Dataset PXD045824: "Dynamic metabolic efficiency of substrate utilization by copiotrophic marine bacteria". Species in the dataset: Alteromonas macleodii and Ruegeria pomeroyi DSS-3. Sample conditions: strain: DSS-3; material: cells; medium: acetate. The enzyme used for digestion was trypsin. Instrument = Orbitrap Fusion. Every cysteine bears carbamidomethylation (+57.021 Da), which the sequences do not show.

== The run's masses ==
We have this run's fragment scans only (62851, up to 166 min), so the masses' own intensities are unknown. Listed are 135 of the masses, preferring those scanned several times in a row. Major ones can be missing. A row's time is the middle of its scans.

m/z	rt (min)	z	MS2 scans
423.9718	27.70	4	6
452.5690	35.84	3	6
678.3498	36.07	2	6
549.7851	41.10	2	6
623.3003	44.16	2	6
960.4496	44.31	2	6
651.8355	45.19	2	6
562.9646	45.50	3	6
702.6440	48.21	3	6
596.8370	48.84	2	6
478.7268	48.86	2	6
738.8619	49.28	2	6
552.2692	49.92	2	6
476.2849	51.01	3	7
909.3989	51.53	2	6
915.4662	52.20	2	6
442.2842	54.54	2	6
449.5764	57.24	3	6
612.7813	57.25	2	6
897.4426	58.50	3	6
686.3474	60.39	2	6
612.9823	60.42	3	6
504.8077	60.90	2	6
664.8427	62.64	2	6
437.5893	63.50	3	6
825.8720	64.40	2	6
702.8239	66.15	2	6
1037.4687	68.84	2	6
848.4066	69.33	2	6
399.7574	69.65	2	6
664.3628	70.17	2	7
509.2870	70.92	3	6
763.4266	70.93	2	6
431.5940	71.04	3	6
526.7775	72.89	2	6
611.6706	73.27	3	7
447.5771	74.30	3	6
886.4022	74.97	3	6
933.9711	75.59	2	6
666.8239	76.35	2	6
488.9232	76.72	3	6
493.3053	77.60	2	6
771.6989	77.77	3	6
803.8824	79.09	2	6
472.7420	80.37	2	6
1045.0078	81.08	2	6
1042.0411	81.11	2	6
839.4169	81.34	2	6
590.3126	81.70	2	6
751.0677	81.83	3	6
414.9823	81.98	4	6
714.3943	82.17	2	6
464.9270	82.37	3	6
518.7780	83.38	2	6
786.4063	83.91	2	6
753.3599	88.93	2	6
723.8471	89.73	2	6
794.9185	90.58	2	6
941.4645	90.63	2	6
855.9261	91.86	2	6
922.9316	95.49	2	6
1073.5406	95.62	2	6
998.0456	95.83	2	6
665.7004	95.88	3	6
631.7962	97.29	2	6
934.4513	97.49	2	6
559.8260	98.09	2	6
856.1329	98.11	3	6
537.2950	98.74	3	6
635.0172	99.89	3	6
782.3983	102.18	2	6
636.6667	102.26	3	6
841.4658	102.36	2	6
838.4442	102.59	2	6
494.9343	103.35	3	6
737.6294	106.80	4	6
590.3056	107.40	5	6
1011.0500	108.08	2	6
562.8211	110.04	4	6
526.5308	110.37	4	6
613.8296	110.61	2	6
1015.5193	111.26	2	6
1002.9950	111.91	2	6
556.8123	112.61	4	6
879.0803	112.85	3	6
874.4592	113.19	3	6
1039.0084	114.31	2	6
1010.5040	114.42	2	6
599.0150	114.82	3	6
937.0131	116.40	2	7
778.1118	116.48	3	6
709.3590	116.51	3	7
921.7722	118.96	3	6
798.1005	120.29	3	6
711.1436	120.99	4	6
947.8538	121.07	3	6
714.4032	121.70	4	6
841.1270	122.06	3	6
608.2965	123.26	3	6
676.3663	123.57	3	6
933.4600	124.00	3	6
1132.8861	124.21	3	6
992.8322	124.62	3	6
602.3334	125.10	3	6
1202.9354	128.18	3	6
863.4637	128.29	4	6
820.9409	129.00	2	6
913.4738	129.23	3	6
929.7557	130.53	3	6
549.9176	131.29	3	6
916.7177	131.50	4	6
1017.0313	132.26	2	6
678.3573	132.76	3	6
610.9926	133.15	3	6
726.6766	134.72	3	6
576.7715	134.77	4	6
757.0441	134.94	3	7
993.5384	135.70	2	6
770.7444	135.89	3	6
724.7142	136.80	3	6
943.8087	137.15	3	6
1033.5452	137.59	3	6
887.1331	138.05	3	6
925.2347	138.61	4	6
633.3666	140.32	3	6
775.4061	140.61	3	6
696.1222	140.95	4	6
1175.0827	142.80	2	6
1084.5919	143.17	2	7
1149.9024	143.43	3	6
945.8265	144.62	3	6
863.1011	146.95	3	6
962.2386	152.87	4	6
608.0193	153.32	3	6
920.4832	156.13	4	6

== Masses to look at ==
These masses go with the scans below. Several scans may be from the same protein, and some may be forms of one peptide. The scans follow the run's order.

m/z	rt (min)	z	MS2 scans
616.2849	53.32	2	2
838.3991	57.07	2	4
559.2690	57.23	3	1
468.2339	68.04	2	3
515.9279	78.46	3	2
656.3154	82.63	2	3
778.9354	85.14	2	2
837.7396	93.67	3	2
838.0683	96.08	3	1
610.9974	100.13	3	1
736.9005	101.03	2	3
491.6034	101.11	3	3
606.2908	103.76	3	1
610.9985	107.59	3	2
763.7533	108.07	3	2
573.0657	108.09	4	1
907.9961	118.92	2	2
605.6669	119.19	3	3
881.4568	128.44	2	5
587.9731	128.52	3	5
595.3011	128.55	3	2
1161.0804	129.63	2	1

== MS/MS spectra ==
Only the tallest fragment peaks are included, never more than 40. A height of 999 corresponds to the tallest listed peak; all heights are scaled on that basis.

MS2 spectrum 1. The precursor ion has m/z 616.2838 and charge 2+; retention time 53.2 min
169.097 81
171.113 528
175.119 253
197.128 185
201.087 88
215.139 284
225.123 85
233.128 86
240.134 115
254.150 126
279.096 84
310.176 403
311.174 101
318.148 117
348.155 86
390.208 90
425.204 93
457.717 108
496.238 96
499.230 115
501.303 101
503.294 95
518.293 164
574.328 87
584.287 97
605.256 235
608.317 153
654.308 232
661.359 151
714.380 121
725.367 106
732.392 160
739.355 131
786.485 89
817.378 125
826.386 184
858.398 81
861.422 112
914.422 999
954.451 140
Peak identities:
310.176 y2 +YK
425.204 y3 +D
496.238 y4 +A
654.308 y6 +SA
817.378 y7 +Y
914.422 y8 +P
457.717 y8^2+
171.113 b2 +VA
318.148 b3 +M(ox)
254.150 b3-CH4SO
858.398 b9-CH4SO
584.287 parent-CH4SO^2+
279.096 internal DY
348.155 internal PYS
605.256 internal PYSAAD
Leading candidate: VAM(ox)PYSAADYK
Match probability: 0.99
From: Pyruvate dehydrogenase E1 component subunit beta (pdhB, Q5LR88)
Likely interfering peptide: AVAPAAASGGCSNASALSQR (3+, m/z 615.97): y1 175.119, y3 390.208, y4 503.294, y5 574.328, y6 661.359

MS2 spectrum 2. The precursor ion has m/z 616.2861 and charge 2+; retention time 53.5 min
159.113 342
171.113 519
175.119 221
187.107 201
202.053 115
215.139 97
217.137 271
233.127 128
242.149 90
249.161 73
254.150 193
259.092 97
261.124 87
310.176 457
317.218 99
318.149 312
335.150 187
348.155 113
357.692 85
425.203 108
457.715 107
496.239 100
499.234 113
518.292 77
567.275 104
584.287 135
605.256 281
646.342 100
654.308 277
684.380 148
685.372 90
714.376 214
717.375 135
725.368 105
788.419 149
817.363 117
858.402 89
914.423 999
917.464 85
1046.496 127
Same precursor as scan 1 and at about the same time. Shared peaks include that scan's b3, y2, y3, y4, y6, y7, y8 and y8^2+.
Peak identities:
310.176 y2 +YK
425.203 y3 +D
496.239 y4 +A
567.275 y5 +A
654.308 y6 +S
817.363 y7 +Y
914.423 y8 +P
457.715 y8^2+
171.113 b2 +VA
318.149 b3 +M(ox)
254.150 b3-CH4SO
858.402 b9-CH4SO
584.287 parent-CH4SO^2+
233.127 internal PY-CO
261.124 internal PY
348.155 internal PYS
605.256 internal PYSAAD
Leading candidate: VAM(ox)PYSAADYK
Match probability: 0.99
From: Pyruvate dehydrogenase E1 component subunit beta (pdhB, Q5LR88)

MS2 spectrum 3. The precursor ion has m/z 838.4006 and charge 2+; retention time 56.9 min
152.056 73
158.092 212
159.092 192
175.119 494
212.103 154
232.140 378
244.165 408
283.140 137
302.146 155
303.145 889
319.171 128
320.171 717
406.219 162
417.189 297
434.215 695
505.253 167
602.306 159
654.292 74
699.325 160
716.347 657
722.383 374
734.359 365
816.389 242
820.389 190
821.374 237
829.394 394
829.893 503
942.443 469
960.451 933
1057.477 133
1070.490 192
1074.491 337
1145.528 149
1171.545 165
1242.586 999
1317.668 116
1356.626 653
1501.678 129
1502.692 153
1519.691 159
Peak identities:
175.119 y1 +R
232.140 y2 +G
319.171 y3 +S
505.253 y4 +W
734.359 y6 +QT
960.451 y8 +PE
1074.491 y9 +N
1145.528 y10 +A
1242.586 y11 +P
1356.626 y12 +N
320.171 b2 +YR
434.215 b3 +N
602.306 b5 +PA
716.347 b6 +N
942.443 b8 +PE
1070.490 b9 +Q
1171.545 b10 +T
1501.678 b13 +WSG
158.092 y1-NH3
302.146 y3-NH3
1057.477 y9-NH3
303.145 b2-NH3
417.189 b3-NH3
699.325 b6-NH3
406.219 a3
829.394 parent-H2O^2+
829.893 parent-NH3^2+
212.103 internal NP
283.140 internal NPA
159.092 imm(W)
1502.692 b13 iso1
Leading candidate: YRNPANPEQTWSGR
Match probability: 0.99
From: DNA-binding protein, H-NS family (SPO0367, Q5LXF9)

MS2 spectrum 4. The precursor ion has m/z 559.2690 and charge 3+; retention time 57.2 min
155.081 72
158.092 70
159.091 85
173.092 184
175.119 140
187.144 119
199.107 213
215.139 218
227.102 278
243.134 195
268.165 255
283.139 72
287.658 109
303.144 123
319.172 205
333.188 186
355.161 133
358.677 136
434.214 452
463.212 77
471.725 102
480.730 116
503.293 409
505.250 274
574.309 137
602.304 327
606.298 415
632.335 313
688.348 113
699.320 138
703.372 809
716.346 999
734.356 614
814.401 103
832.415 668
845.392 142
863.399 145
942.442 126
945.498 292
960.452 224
Same neutral mass as scan 3, at another charge and at about the same time. The peaks in common include scan 3's b5, b6, b8, y1, y3, y4, y6 and y8.
Peak identities:
175.119 y1 +R
319.172 y3 +SG
505.250 y4 +W
606.298 y5 +T
734.356 y6 +Q
863.399 y7 +E
960.452 y8 +P
480.730 y8^2+
434.214 b3 +YRN
602.304 b5 +PA
716.346 b6 +N
358.677 b6^2+
942.442 b8 +PE
471.725 b8^2+
158.092 y1-NH3
845.392 y7-H2O
303.144 b2-NH3
699.320 b6-NH3
463.212 b8-NH3^2+
574.309 a5
688.348 a6
199.107 internal PE-CO
227.102 internal PE
283.139 internal NPA
355.161 internal PEQ
159.091 imm(W)
Leading candidate: YRNPANPEQTWSGR
Match probability: 0.99
From: DNA-binding protein, H-NS family (SPO0367, Q5LXF9)

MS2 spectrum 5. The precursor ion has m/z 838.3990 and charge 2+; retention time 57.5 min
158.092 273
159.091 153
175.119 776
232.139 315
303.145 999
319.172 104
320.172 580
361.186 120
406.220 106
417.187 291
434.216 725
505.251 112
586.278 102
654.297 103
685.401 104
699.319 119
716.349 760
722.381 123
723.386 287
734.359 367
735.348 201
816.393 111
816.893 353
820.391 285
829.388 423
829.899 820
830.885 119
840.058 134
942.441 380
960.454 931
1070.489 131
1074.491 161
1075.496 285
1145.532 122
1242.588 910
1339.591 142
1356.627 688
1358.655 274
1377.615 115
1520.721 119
Same neutral mass as scan 4, in a different charge state and at about the same time. The peaks in common include that scan's b3, b6, b8, y1, y3, y4, y6 and y8.
Peak identities:
175.119 y1 +R
232.139 y2 +G
319.172 y3 +S
505.251 y4 +W
734.359 y6 +QT
960.454 y8 +PE
1074.491 y9 +N
1145.532 y10 +A
1242.588 y11 +P
1356.627 y12 +N
320.172 b2 +YR
434.216 b3 +N
716.349 b6 +PAN
942.441 b8 +PE
1070.489 b9 +Q
586.278 b10^2+ +T
158.092 y1-NH3
303.145 b2-NH3
417.187 b3-NH3
699.319 b6-NH3
406.220 a3
829.388 parent-H2O^2+
159.091 imm(W)
Leading candidate: YRNPANPEQTWSGR
Match probability: 0.99
From: DNA-binding protein, H-NS family (SPO0367, Q5LXF9)

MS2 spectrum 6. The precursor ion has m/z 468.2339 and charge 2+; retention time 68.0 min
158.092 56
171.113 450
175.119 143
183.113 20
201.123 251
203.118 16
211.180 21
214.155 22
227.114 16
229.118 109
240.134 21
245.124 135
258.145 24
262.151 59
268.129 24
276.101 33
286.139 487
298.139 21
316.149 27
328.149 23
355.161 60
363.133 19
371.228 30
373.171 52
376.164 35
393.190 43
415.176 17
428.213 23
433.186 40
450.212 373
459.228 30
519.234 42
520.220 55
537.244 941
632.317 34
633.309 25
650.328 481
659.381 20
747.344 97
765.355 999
Peak identities:
175.119 y1 +R
262.151 y2 +S
393.190 y3 +M
450.212 y4 +G
537.244 y5 +S
650.328 y6 +L
765.355 y7 +D
171.113 b2 +GI
286.139 b3 +D
158.092 y1-NH3
245.124 y2-NH3
376.164 y3-NH3
433.186 y4-NH3
519.234 y5-H2O
520.220 y5-NH3
632.317 y6-H2O
747.344 y7-H2O
268.129 b3-H2O
258.145 a3
459.228 parent-H2O^2+
183.113 internal LS-H2O
201.123 internal LS
229.118 internal ID
276.101 internal SGM
298.139 internal DLS-H2O
316.149 internal DLS
363.133 internal SGMS
373.171 internal DLSG
Leading candidate: GIDLSGMSR
Match probability: 0.99
From: DNA-binding protein, H-NS family (SPO0367, Q5LXF9)

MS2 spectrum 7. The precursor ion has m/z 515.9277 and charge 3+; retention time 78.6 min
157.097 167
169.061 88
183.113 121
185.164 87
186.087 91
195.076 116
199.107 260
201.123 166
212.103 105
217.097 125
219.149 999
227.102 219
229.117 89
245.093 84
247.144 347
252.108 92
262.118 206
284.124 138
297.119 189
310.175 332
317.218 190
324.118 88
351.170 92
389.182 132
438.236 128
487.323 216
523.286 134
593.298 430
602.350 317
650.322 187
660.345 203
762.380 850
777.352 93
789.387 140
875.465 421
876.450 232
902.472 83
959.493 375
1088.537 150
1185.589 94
Peak identities:
310.175 y2 +YK
523.286 y4 +NV
660.345 y5 +H
789.387 y6 +E
902.472 y7 +L
959.493 y8 +G
1088.537 y9 +E
1185.589 y10 +P
593.298 y10^2+
650.322 y11^2+ +N
247.144 b2 +VF
219.149 a2
199.107 internal PE-CO
212.103 internal NP
227.102 internal PE
252.108 internal HN
262.118 internal FN
284.124 internal PEG
Leading candidate: VFNPEGLEHNVYK
Match probability: 0.99
From: Uncharacterized protein (SPO1412a, V5UZ14)

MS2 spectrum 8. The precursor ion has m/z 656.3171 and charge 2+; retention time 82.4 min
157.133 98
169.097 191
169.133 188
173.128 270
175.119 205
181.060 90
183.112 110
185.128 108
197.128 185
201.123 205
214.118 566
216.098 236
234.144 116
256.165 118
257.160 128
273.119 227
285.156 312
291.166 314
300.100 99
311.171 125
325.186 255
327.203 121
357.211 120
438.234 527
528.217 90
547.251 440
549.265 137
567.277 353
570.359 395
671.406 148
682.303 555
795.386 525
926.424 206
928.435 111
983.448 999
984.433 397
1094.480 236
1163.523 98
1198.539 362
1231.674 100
Peak identities:
234.144 y2 +SK
291.166 y3 +G
438.234 y4 +F
567.277 y5 +E
682.303 y6 +D
795.386 y7 +L
926.424 y8 +M
983.448 y9 +G
1198.539 y11 +SQ
201.123 b2 +IS
549.265 y5-H2O
1094.480 y10-NH3
547.251 y10-H2O^2+
183.112 b2-H2O
311.171 b3-H2O
173.128 a2
216.098 internal SQ
273.119 internal SQG
Leading candidate: ISQGMLDEFGSK
Match probability: 0.99
From: Pyruvate dehydrogenase E1 component subunit beta (pdhB, Q5LR88)
Likely interfering peptide: AAAAIAAGHFDGQITPVQVK (3+, m/z 655.69): b3 214.118, b4 285.156, y5 570.359, y6 671.406, y11 1231.674

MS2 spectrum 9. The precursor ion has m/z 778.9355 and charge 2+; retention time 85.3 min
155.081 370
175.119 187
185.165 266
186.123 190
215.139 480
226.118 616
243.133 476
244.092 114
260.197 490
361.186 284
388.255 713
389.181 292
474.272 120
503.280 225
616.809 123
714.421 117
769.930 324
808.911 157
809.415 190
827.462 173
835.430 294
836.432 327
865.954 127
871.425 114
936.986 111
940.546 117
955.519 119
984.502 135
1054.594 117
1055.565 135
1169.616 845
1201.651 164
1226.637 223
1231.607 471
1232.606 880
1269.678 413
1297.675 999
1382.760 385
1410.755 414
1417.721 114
Peak identities:
260.197 y2 +IK
388.255 y4 +GA
503.280 y5 +D
1201.651 y11
714.421 y13^2+ +LI
243.133 b2 +EL
827.462 b7
955.519 b8 +Q
1054.594 b9 +V
1169.616 b10 +D
1226.637 b11 +G
1297.675 b12 +A
1410.755 b13 +I
984.502 y9-NH3
215.139 a2
1269.678 a12
1382.760 a13
769.930 parent-H2O^2+
244.092 internal DQ
Leading candidate: ELISLRDQVDGAIK
Match probability: 0.99
From: DNA-binding protein, H-NS family (SPO0367, Q5LXF9)

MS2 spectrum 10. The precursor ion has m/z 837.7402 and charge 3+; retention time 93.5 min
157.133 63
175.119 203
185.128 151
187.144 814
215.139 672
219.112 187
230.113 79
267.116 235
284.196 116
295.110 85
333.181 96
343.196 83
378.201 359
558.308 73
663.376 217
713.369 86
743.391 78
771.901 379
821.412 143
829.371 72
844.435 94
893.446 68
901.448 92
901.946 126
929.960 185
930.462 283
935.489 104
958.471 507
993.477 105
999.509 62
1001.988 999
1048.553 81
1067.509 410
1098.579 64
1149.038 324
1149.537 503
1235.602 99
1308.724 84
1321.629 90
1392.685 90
Peak identities:
175.119 y1 +R
713.369 y8
558.308 y11^2+ +VFR
663.376 y13^2+ +PI
743.391 y14^2+ +C
771.901 y15^2+ +G
901.448 y17^2+ +QM
929.960 y18^2+ +G
958.471 y19^2+ +G
1001.988 y20^2+ +S
1067.509 y21^2+ +M
1149.038 y22^2+ +Y
215.139 b2 +TL
378.201 b3 +Y
999.509 y10-NH3
1098.579 y11-NH3
1308.724 y13-NH3
993.477 y20-NH3^2+
187.144 a2
267.116 internal YM-CO
295.110 internal YM
901.946 y17^2+ iso1
930.462 y18^2+ iso1
1149.537 y22^2+ iso1
Leading candidate: TLYMSGGQMGCPIVFRGPNGAAAR
Match probability: 0.99
From: Pyruvate dehydrogenase E1 component subunit beta (pdhB, Q5LR88)

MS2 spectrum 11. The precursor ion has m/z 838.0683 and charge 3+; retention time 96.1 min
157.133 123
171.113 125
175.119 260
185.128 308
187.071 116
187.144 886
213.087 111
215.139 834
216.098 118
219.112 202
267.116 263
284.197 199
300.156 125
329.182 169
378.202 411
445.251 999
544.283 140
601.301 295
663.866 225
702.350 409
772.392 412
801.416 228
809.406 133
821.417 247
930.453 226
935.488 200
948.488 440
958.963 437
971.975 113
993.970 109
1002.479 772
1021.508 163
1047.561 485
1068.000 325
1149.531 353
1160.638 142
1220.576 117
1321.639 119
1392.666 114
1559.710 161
Peak identities:
175.119 y1 +R
445.251 y5
663.866 y13^2+
772.392 y15^2+ +GC
930.453 y18^2+ +GQM
958.963 y19^2+ +G
1002.479 y20^2+ +S
1068.000 y21^2+ +M
1149.531 y22^2+ +Y
215.139 b2 +TL
378.202 b3 +Y
993.970 y20-NH3^2+
187.144 a2
213.087 internal PN(deam)
Leading candidate: TLYMSGGQMGCPIVFRGPN(deam)GAAAR
Match probability: 0.40
From: Pyruvate dehydrogenase E1 component subunit beta (pdhB, Q5LR88), if the peptide is right

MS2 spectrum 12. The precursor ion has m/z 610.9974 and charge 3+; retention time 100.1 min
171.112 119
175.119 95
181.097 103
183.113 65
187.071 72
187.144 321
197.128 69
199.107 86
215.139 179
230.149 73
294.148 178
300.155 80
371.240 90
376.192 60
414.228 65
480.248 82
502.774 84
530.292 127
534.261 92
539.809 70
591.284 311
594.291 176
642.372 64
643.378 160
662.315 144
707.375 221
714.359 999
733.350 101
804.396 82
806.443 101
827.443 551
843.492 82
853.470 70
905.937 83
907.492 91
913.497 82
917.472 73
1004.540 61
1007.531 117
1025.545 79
Peak identities:
294.148 y2 +M(ox)K
480.248 y4 +SV
594.291 y5 +N
707.375 y6 +I
806.443 y7 +V
907.492 y8 +T
1004.540 y9 +P
502.774 y9^2+
215.139 b2 +TL
371.240 b3 +R
714.359 b6 +PMD
827.443 b7 +L
414.228 b7^2+
1025.545 b9 +PT
230.149 y2-CH4SO
376.192 y3-NH3
530.292 y5-CH4SO
643.378 y6-CH4SO
843.492 y8-CH4SO
197.128 b2-H2O
1007.531 b9-H2O
187.144 a2
171.112 internal PT-CO
181.097 internal PT-H2O
199.107 internal PT
Leading candidate: TLRPMDLPTVINSVM(ox)K
Match probability: 0.99
From: Pyruvate dehydrogenase E1 component subunit beta (pdhB, Q5LR88)
Likely interfering peptide: LTAGALDLTGLAAAGGTGSGR (3+, m/z 610.66): y1 175.119, y6 534.261, y7 591.284, y10 804.396, b10 913.497

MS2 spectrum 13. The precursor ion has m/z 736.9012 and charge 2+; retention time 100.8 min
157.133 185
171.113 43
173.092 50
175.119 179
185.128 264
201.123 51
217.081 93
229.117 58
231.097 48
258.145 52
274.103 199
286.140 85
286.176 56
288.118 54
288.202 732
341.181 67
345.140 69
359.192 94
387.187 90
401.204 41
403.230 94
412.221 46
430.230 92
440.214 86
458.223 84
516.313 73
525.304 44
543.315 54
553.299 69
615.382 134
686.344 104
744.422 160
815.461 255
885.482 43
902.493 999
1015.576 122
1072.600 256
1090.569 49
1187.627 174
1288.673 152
Peak identities:
175.119 y1 +R
288.202 y2 +L
403.230 y3 +D
516.313 y4 +I
615.382 y5 +V
744.422 y6 +E
815.461 y7 +A
902.493 y8 +S
1015.576 y9 +I
1072.600 y10 +G
1187.627 y11 +D
1288.673 y12 +T
185.128 b2 +LA
286.176 b3 +T
401.204 b4 +D
458.223 b5 +G
440.214 b5-H2O
553.299 b6-H2O
157.133 a2
430.230 a5
171.113 internal GI
173.092 internal AT
201.123 internal IS
217.081 internal TD
229.117 internal EV
258.145 internal GIS
274.103 internal TDG
286.140 internal DGI
288.118 internal ATD
345.140 internal ATDG
387.187 internal TDGI
Leading candidate: LATDGISAEVIDLR
Match probability: 0.99
From: Pyruvate dehydrogenase E1 component subunit beta (pdhB, Q5LR88)

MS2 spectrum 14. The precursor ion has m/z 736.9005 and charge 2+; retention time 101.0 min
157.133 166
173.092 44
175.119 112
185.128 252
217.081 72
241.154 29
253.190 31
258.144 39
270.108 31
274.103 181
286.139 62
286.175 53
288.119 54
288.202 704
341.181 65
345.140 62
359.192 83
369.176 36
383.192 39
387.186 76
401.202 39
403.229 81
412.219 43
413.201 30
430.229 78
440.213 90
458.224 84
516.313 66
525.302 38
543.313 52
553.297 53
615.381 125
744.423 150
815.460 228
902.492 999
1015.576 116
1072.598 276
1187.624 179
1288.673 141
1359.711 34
Same precursor as scan 13 and at about the same time. Shared peaks include that scan's y5, y6, y7, y8, y9, y10, y11 and y12.
Peak identities:
175.119 y1 +R
288.202 y2 +L
403.229 y3 +D
516.313 y4 +I
615.381 y5 +V
744.423 y6 +E
815.460 y7 +A
902.492 y8 +S
1015.576 y9 +I
1072.598 y10 +G
1187.624 y11 +D
1288.673 y12 +T
1359.711 y13 +A
185.128 b2 +LA
286.175 b3 +T
401.202 b4 +D
458.224 b5 +G
383.192 b4-H2O
440.213 b5-H2O
553.297 b6-H2O
157.133 a2
430.229 a5
173.092 internal AT
217.081 internal TD
258.144 internal GIS
270.108 internal ATD-H2O
274.103 internal TDG
286.139 internal DGI
288.119 internal ATD
345.140 internal ATDG
387.186 internal TDGI
Leading candidate: LATDGISAEVIDLR
Match probability: 0.99
From: Pyruvate dehydrogenase E1 component subunit beta (pdhB, Q5LR88)

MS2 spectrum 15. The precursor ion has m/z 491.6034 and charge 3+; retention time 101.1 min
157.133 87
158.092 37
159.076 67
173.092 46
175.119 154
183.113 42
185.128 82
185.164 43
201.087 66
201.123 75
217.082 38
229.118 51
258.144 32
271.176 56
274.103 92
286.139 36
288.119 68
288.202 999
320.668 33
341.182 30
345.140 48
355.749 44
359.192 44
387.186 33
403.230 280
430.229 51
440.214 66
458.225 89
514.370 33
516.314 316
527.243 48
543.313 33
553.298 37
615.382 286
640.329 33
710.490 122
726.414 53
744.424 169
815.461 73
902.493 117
Same neutral mass as scan 13, in a different charge state and at about the same time. The peaks in common include that scan's y1, y2, y3, y4, y5, y6, y7 and y8.
Peak identities:
175.119 y1 +R
288.202 y2 +L
403.230 y3 +D
516.314 y4 +I
615.382 y5 +V
744.424 y6 +E
815.461 y7 +A
902.493 y8 +S
185.128 b2 +LA
458.225 b5 +TDG
158.092 y1-NH3
271.176 y2-NH3
726.414 y6-H2O
440.214 b5-H2O
553.298 b6-H2O
640.329 b7-H2O
157.133 a2
430.229 a5
159.076 internal SA
173.092 internal AT
183.113 internal IS-H2O
201.087 internal AE
201.123 internal IS
217.082 internal TD
229.118 internal EV
258.144 internal GIS
274.103 internal TDG
286.139 internal DGI
288.119 internal ATD
345.140 internal ATDG
387.186 internal TDGI
Leading candidate: LATDGISAEVIDLR
Match probability: 0.99
From: Pyruvate dehydrogenase E1 component subunit beta (pdhB, Q5LR88)

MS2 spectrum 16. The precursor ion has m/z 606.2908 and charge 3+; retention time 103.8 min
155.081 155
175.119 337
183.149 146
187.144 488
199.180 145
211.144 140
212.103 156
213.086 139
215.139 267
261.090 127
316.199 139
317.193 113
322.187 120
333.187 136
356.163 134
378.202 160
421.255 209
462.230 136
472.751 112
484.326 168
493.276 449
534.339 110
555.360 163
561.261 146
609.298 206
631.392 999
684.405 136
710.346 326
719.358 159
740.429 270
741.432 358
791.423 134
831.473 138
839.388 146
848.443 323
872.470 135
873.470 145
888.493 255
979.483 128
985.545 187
Against scan 10, this peptide measures about 694.35 Da lighter. Recurring here: that scan's b2, b3 and y1. Shifted by that mass, divided by the ion's charge: that scan's y13^2+ to 316.199 (y5^2+ here).
Peak identities:
175.119 y1 +R
322.187 y2 +F
421.255 y3 +V
534.339 y4 +I
631.392 y5 +P
316.199 y5^2+
791.423 y6 +C
848.443 y7 +G
979.483 y8 +M
215.139 b2 +TL
378.202 b3 +Y
187.144 a2
183.149 internal PI-CO
211.144 internal PI
Leading candidate: TLYMSGGQMGCPIVFR
Match probability: 0.99
From: Pyruvate dehydrogenase E1 component subunit beta (pdhB, Q5LR88)

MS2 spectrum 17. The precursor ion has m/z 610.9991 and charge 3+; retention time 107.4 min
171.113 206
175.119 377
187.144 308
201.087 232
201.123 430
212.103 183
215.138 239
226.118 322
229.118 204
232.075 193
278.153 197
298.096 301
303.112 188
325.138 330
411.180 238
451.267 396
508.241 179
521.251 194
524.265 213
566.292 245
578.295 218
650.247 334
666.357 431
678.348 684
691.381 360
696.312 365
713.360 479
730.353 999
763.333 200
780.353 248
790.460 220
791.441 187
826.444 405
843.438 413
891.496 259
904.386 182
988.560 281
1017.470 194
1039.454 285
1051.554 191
Peak identities:
278.153 y2 +MK
578.295 y5 +NSV
691.381 y6 +I
891.496 y8 +TV
215.138 b2 +TL
730.353 b6
843.438 b7 +L
451.267 b4-NH3
666.357 b6-CH4SO
187.144 a2
Leading candidate: TLRPM(ox)DLPTVINSVMK
Match probability: 0.99
From: Pyruvate dehydrogenase E1 component subunit beta (pdhB, Q5LR88)

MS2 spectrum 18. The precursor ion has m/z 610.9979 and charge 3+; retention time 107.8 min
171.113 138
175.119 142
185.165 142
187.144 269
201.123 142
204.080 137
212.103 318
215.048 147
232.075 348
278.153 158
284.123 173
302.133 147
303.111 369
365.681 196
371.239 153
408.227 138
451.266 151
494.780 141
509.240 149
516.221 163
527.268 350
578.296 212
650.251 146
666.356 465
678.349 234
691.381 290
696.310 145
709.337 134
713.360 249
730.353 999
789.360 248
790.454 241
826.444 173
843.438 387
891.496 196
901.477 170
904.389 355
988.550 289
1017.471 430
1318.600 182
Same precursor as scan 17 and at about the same time. Shared peaks include that scan's b6, b7, y2, y5, y6 and y8.
Peak identities:
278.153 y2 +MK
578.296 y5 +NSV
691.381 y6 +I
790.454 y7 +V
891.496 y8 +T
988.550 y9 +P
494.780 y9^2+
371.239 b3 +TLR
730.353 b6 +PM(ox)D
365.681 b6^2+
843.438 b7 +L
451.266 b4-NH3
666.356 b6-CH4SO
187.144 a2
516.221 internal RPM(ox)D
Leading candidate: TLRPM(ox)DLPTVINSVMK
Match probability: 0.99
From: Pyruvate dehydrogenase E1 component subunit beta (pdhB, Q5LR88)
Likely interfering peptide: ACAIVDSVLDFDHASGR (3+, m/z 611.62): y1 175.119, b2 232.075, b3 303.111, y5 527.268, y7 789.360, y8 904.389, y9 1017.471, y12 1318.600

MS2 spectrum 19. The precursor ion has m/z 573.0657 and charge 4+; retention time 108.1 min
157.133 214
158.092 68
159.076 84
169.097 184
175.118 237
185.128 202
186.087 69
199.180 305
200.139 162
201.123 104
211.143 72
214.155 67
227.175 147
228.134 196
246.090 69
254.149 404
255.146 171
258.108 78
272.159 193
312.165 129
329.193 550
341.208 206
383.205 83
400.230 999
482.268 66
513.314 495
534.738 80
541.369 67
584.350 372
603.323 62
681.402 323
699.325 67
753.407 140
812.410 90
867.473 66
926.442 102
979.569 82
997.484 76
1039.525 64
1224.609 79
Peak identities:
175.118 y1 +R
329.193 y3 +GP
400.230 y4 +A
513.314 y5 +I
584.350 y6 +A
681.402 y7 +P
341.208 y7^2+
979.569 y10 +LNA
159.076 b2 +AS
272.159 b3 +L
158.092 y1-NH3
255.146 y2-NH3
312.165 y3-NH3
383.205 y4-NH3
254.149 b3-H2O
157.133 internal AI-CO
169.097 internal AP
185.128 internal AI
186.087 internal NA
199.180 internal LL-CO
200.139 internal LN-CO
201.123 internal SL
227.175 internal LL
228.134 internal LN
Leading candidate: ASLLNLNGNIHYLNAPAIAGPR
Match probability: 0.90
From: Uncharacterized protein (SPO1412a, V5UZ14)

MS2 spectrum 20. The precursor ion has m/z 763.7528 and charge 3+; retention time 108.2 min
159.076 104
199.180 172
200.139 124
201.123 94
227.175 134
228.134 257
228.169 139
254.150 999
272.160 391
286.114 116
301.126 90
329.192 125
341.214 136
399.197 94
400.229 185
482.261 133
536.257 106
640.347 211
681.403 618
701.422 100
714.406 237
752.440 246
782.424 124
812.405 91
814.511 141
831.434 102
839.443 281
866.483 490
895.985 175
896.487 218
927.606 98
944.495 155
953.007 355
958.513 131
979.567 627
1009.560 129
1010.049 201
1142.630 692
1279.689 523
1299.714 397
Same neutral mass as scan 19, at another charge and at about the same time. Shared peaks include scan 19's b2, b3, y3, y4, y7 and y10.
Peak identities:
329.192 y3 +GPR
400.229 y4 +A
681.403 y7 +PAI
752.440 y8 +A
866.483 y9 +N
979.567 y10 +L
1142.630 y11 +Y
1279.689 y12 +H
640.347 y12^2+
782.424 y15^2+ +GNI
839.443 y16^2+ +N
895.985 y17^2+ +L
953.007 y18^2+ +N
159.076 b2 +AS
272.160 b3 +L
944.495 y18-NH3^2+
254.150 b3-H2O
482.261 b5-NH3
199.180 internal LL-CO
200.139 internal LN-CO
201.123 internal SL
227.175 internal LL
228.134 internal LN
286.114 internal NGN
399.197 internal NLNG
896.487 y17^2+ iso1
Leading candidate: ASLLNLNGNIHYLNAPAIAGPR
Match probability: 0.99
From: Uncharacterized protein (SPO1412a, V5UZ14)

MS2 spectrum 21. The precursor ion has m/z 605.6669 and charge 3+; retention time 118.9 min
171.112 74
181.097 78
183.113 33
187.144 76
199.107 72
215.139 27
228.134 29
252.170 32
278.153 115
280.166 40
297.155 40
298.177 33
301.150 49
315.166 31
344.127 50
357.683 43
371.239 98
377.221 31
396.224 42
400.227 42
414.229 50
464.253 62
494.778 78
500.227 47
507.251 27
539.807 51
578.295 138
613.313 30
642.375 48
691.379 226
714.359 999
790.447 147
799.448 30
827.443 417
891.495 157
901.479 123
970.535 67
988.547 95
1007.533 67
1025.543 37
Compared with scan 12, this peptide measures about 15.99 Da lighter. Shared peaks include that scan's b2, b3, b6, b7, b7^2+ and b9. Shifted by that mass: that scan's y2 to 278.153, y4 to 464.253, y5 to 578.295, y6 to 691.379, y7 to 790.447.
Peak identities:
278.153 y2 +MK
377.221 y3 +V
464.253 y4 +S
578.295 y5 +N
691.379 y6 +I
790.447 y7 +V
891.495 y8 +T
988.547 y9 +P
494.778 y9^2+
215.139 b2 +TL
371.239 b3 +R
714.359 b6 +PMD
357.683 b6^2+
827.443 b7 +L
414.229 b7^2+
1025.543 b9 +PT
970.535 y9-H2O
1007.533 b9-H2O
187.144 a2
799.448 a7
171.112 internal PT-CO
181.097 internal PT-H2O
199.107 internal PT
228.134 internal IN
280.166 internal PTV-H2O
297.155 internal INS-H2O
298.177 internal PTV
301.150 internal NSV
315.166 internal INS
344.127 internal PMD
500.227 internal RPMD
Leading candidate: TLRPMDLPTVINSVMK
Match probability: 0.99
From: Pyruvate dehydrogenase E1 component subunit beta (pdhB, Q5LR88)

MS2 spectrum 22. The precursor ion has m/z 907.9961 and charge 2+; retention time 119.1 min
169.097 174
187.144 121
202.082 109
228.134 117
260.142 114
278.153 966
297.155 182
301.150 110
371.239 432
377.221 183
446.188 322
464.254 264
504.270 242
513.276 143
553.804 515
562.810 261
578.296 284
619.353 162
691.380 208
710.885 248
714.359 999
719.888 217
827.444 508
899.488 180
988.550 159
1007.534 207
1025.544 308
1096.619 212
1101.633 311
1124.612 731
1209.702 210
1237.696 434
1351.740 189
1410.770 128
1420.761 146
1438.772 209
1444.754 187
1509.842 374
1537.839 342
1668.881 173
Same neutral mass as scan 21, in a different charge state and at about the same time. The peaks in common include scan 21's b7, b9, y2, y3, y4, y5, y6 and y9.
Peak identities:
278.153 y2 +MK
377.221 y3 +V
464.254 y4 +S
578.296 y5 +N
691.380 y6 +I
988.550 y9 +PTV
1101.633 y10 +L
1444.754 y13 +PMD
371.239 b3 +TLR
714.359 b6 +PMD
827.444 b7 +L
1025.544 b9 +PT
513.276 b9^2+
1124.612 b10 +V
562.810 b10^2+
1237.696 b11 +I
619.353 b11^2+
1351.740 b12 +N
1438.772 b13 +S
719.888 b13^2+
1537.839 b14 +V
1668.881 b15 +M
260.142 y2-H2O
1007.534 b9-H2O
504.270 b9-H2O^2+
553.804 b10-H2O^2+
1420.761 b13-H2O
710.885 b13-H2O^2+
187.144 a2
1096.619 a10
1209.702 a11
1410.770 a13
1509.842 a14
899.488 parent-NH3^2+
202.082 internal NS
228.134 internal IN
301.150 internal NSV
Leading candidate: TLRPMDLPTVINSVMK
Match probability: 0.99
From: Pyruvate dehydrogenase E1 component subunit beta (pdhB, Q5LR88)

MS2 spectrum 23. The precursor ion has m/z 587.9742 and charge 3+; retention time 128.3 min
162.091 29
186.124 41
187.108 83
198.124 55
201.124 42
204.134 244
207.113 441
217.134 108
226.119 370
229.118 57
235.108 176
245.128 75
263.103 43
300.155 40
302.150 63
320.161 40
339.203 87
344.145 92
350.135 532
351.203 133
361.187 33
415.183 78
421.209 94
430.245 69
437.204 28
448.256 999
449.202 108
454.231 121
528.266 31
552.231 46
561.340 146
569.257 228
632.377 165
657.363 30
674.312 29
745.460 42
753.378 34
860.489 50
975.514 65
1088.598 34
Peak identities:
204.134 y2 +GK
351.203 y3 +F
448.256 y4 +P
561.340 y5 +I
632.377 y6 +A
745.460 y7 +L
860.489 y8 +D
975.514 y9 +D
1088.598 y10 +I
657.363 y12^2+ +PQ
235.108 b2 +SF
350.135 b3 +D
449.202 b4 +V
674.312 b6 +PQ
186.124 y2-H2O
187.108 y2-NH3
430.245 y4-H2O
207.113 a2
421.209 a4
198.124 internal PQ-CO
201.124 internal ID-CO
217.134 internal PF-CO
226.119 internal PQ
229.118 internal ID
245.128 internal PF
263.103 internal FD
300.155 internal DLA
302.150 internal PFG
339.203 internal PQI
344.145 internal IDD
415.183 internal DDLA
454.231 internal PQID
569.257 internal PQIDD
Leading candidate: SFDVPQIDDLAIPFGK
Match probability: 0.99
From: Pyruvate dehydrogenase E1 component subunit beta (pdhB, Q5LR88)

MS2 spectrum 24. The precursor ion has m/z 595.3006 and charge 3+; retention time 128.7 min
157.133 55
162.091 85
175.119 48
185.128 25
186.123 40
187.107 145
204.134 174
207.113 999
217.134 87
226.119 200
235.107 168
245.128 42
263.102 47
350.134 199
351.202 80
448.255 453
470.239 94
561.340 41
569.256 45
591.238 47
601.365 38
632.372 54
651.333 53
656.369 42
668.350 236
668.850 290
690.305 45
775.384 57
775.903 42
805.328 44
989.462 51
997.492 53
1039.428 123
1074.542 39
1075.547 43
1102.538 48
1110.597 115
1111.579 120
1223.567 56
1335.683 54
Against scan 23, this peptide measures about 21.98 Da heavier. Shared peaks include that scan's b2, b3, y2, y3, y4, y5 and y6. Shifted by that mass, divided by the ion's charge: scan 23's y9 to 997.492, y12^2+ to 668.350.
Peak identities:
204.134 y2 +GK
351.202 y3 +F
448.255 y4 +P
561.340 y5 +I
632.372 y6 +A
997.492 y9 +DD(na)L
1335.683 y12 +PQI
668.350 y12^2+
235.107 b2 +SF
350.134 b3 +D
1039.428 b9
1223.567 b11 +LA
186.123 y2-H2O
187.107 y2-NH3
207.113 a2
157.133 internal LA-CO
185.128 internal LA
217.134 internal PF-CO
226.119 internal PQ
245.128 internal PF
263.102 internal FD
591.238 internal PQIDD(na)
668.850 y12^2+ iso1
Leading candidate: SFDVPQIDDLAIPFGK, carrying a sodium ion in place of a proton (+21.982 Da) at an undetermined site
Match probability: 0.90
From: Pyruvate dehydrogenase E1 component subunit beta (pdhB, Q5LR88)

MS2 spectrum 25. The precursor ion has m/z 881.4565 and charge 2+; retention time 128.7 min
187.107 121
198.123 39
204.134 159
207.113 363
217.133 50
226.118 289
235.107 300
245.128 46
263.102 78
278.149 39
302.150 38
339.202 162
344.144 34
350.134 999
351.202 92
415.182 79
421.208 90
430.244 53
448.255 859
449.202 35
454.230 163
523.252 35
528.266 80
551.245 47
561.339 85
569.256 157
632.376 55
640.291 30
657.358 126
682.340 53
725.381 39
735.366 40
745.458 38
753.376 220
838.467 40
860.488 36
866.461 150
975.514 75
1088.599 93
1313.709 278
Same neutral mass as scan 23, in a different charge state and at about the same time. Recurring here: scan 23's y4, y5, y6, y7, y8, y9, y10 and y12^2+.
Peak identities:
204.134 y2 +GK
351.202 y3 +F
448.255 y4 +P
561.339 y5 +I
632.376 y6 +A
745.458 y7 +L
860.488 y8 +D
975.514 y9 +D
1088.599 y10 +I
1313.709 y12 +PQ
657.358 y12^2+
235.107 b2 +SF
350.134 b3 +D
449.202 b4 +V
187.107 y2-NH3
430.244 y4-H2O
207.113 a2
421.208 a4
198.123 internal PQ-CO
217.133 internal PF-CO
226.118 internal PQ
245.128 internal PF
263.102 internal FD
302.150 internal PFG
339.202 internal PQI
344.144 internal IDD
415.182 internal DDLA
454.230 internal PQID
569.256 internal PQIDD
682.340 internal PQIDDL
Leading candidate: SFDVPQIDDLAIPFGK
Match probability: 0.99
From: Pyruvate dehydrogenase E1 component subunit beta (pdhB, Q5LR88)

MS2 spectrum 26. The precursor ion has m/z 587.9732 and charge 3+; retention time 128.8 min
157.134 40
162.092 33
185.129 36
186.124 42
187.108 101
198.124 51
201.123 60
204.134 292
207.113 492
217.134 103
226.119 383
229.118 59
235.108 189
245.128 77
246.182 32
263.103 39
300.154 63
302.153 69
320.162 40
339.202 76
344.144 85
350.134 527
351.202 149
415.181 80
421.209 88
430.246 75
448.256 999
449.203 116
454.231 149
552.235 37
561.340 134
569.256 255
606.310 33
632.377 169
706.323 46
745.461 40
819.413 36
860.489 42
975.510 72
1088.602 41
Same neutral mass as scan 25, in a different charge state and at about the same time. Recurring here: scan 25's y3, y4, y5, y6, y7, y8, y9 and y10.
Peak identities:
204.134 y2 +GK
351.202 y3 +F
448.256 y4 +P
561.340 y5 +I
632.377 y6 +A
745.461 y7 +L
860.489 y8 +D
975.510 y9 +D
1088.602 y10 +I
235.108 b2 +SF
350.134 b3 +D
449.203 b4 +V
186.124 y2-H2O
187.108 y2-NH3
430.246 y4-H2O
207.113 a2
421.209 a4
157.134 internal LA-CO
185.129 internal LA
198.124 internal PQ-CO
201.123 internal ID-CO
217.134 internal PF-CO
226.119 internal PQ
229.118 internal ID
245.128 internal PF
263.103 internal FD
300.154 internal DLA
302.153 internal PFG
339.202 internal PQI
344.144 internal IDD
415.181 internal DDLA
454.231 internal PQID
569.256 internal PQIDD
Leading candidate: SFDVPQIDDLAIPFGK
Match probability: 0.99
From: Pyruvate dehydrogenase E1 component subunit beta (pdhB, Q5LR88)

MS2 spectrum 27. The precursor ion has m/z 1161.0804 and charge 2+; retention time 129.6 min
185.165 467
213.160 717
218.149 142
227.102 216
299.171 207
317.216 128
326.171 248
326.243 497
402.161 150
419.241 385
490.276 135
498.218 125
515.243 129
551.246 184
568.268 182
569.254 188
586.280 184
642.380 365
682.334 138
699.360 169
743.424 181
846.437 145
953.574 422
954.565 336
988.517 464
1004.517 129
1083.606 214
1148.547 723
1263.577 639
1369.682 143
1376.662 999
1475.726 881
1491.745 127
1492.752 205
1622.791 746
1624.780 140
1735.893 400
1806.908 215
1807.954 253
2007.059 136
Peak identities:
419.241 y3 +PFR
490.276 y4 +A
988.517 y10
1148.547 y11 +C
1263.577 y12 +D
1376.662 y13 +L
1475.726 y14 +V
1622.791 y15 +F
1735.893 y16 +L
1806.908 y17 +A
402.161 b4
515.243 b5 +L
586.280 b6 +A
699.360 b7 +L
846.437 b8 +F
498.218 b5-NH3
568.268 b6-H2O
569.254 b6-NH3
682.334 b7-NH3
185.165 internal VL-CO
213.160 internal VL
299.171 internal ANL
Leading candidate: SEANLALFVLDCPSAATAAPFR
Match probability: 0.99
From: Uncharacterized protein (SPO1412a, V5UZ14)

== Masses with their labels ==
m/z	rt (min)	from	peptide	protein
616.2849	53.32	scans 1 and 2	VAM(ox)PYSAADYK	pdhB
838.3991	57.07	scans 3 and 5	YRNPANPEQTWSGR	DNA-binding protein, H-NS family (Q5LXF9)
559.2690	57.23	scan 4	YRNPANPEQTWSGR	DNA-binding protein, H-NS family (Q5LXF9)
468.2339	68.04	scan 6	GIDLSGMSR	DNA-binding protein, H-NS family (Q5LXF9)
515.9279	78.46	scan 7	VFNPEGLEHNVYK	Uncharacterized protein (V5UZ14)
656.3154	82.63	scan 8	ISQGMLDEFGSK	pdhB
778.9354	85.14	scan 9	ELISLRDQVDGAIK	DNA-binding protein, H-NS family (Q5LXF9)
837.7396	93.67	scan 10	TLYMSGGQMGCPIVFRGPNGAAAR	pdhB
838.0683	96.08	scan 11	TLYMSGGQMGCPIVFRGPN(deam)GAAAR (only a guess)	pdhB, if the peptide is right
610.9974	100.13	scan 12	TLRPMDLPTVINSVM(ox)K	pdhB
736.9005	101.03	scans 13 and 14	LATDGISAEVIDLR	pdhB
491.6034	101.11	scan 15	LATDGISAEVIDLR	pdhB
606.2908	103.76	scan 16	TLYMSGGQMGCPIVFR	pdhB
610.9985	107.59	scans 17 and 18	TLRPM(ox)DLPTVINSVMK	pdhB
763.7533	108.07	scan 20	ASLLNLNGNIHYLNAPAIAGPR	Uncharacterized protein (V5UZ14)
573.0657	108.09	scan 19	ASLLNLNGNIHYLNAPAIAGPR	Uncharacterized protein (V5UZ14)
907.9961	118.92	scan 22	TLRPMDLPTVINSVMK	pdhB
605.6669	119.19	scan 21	TLRPMDLPTVINSVMK	pdhB
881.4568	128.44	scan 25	SFDVPQIDDLAIPFGK	pdhB
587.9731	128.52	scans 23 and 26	SFDVPQIDDLAIPFGK	pdhB
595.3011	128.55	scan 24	SFDVPQIDDLAIPFGK with a sodium ion in place of a proton (+21.982 Da); the site is not settled	pdhB
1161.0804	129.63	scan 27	SEANLALFVLDCPSAATAAPFR	Uncharacterized protein (V5UZ14)

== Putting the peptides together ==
- Scans 1, 2, 8, 10, 12, 13, 14, 15, 16, 17, 18, 21, 22, 23, 24, 25 and 26: 7 peptides of Pyruvate dehydrogenase E1 component subunit beta (pdhB, Q5LR88). These scans cover residues 173-184, 234-257, 278-288, 313-328 and 357-386 of its 459 residues. Scan 11 may belong here too.
- Scans 3, 4, 5, 6 and 9: 3 peptides of DNA-binding protein, H-NS family (SPO0367, Q5LXF9). These scans cover residues 2-10, 12-25 and 70-83 of its 105 residues.
- Scans 7, 19, 20 and 27: 3 peptides of Uncharacterized protein (SPO1412a, V5UZ14). These scans cover residues 5-26, 74-95 and 145-157 of its 221 residues.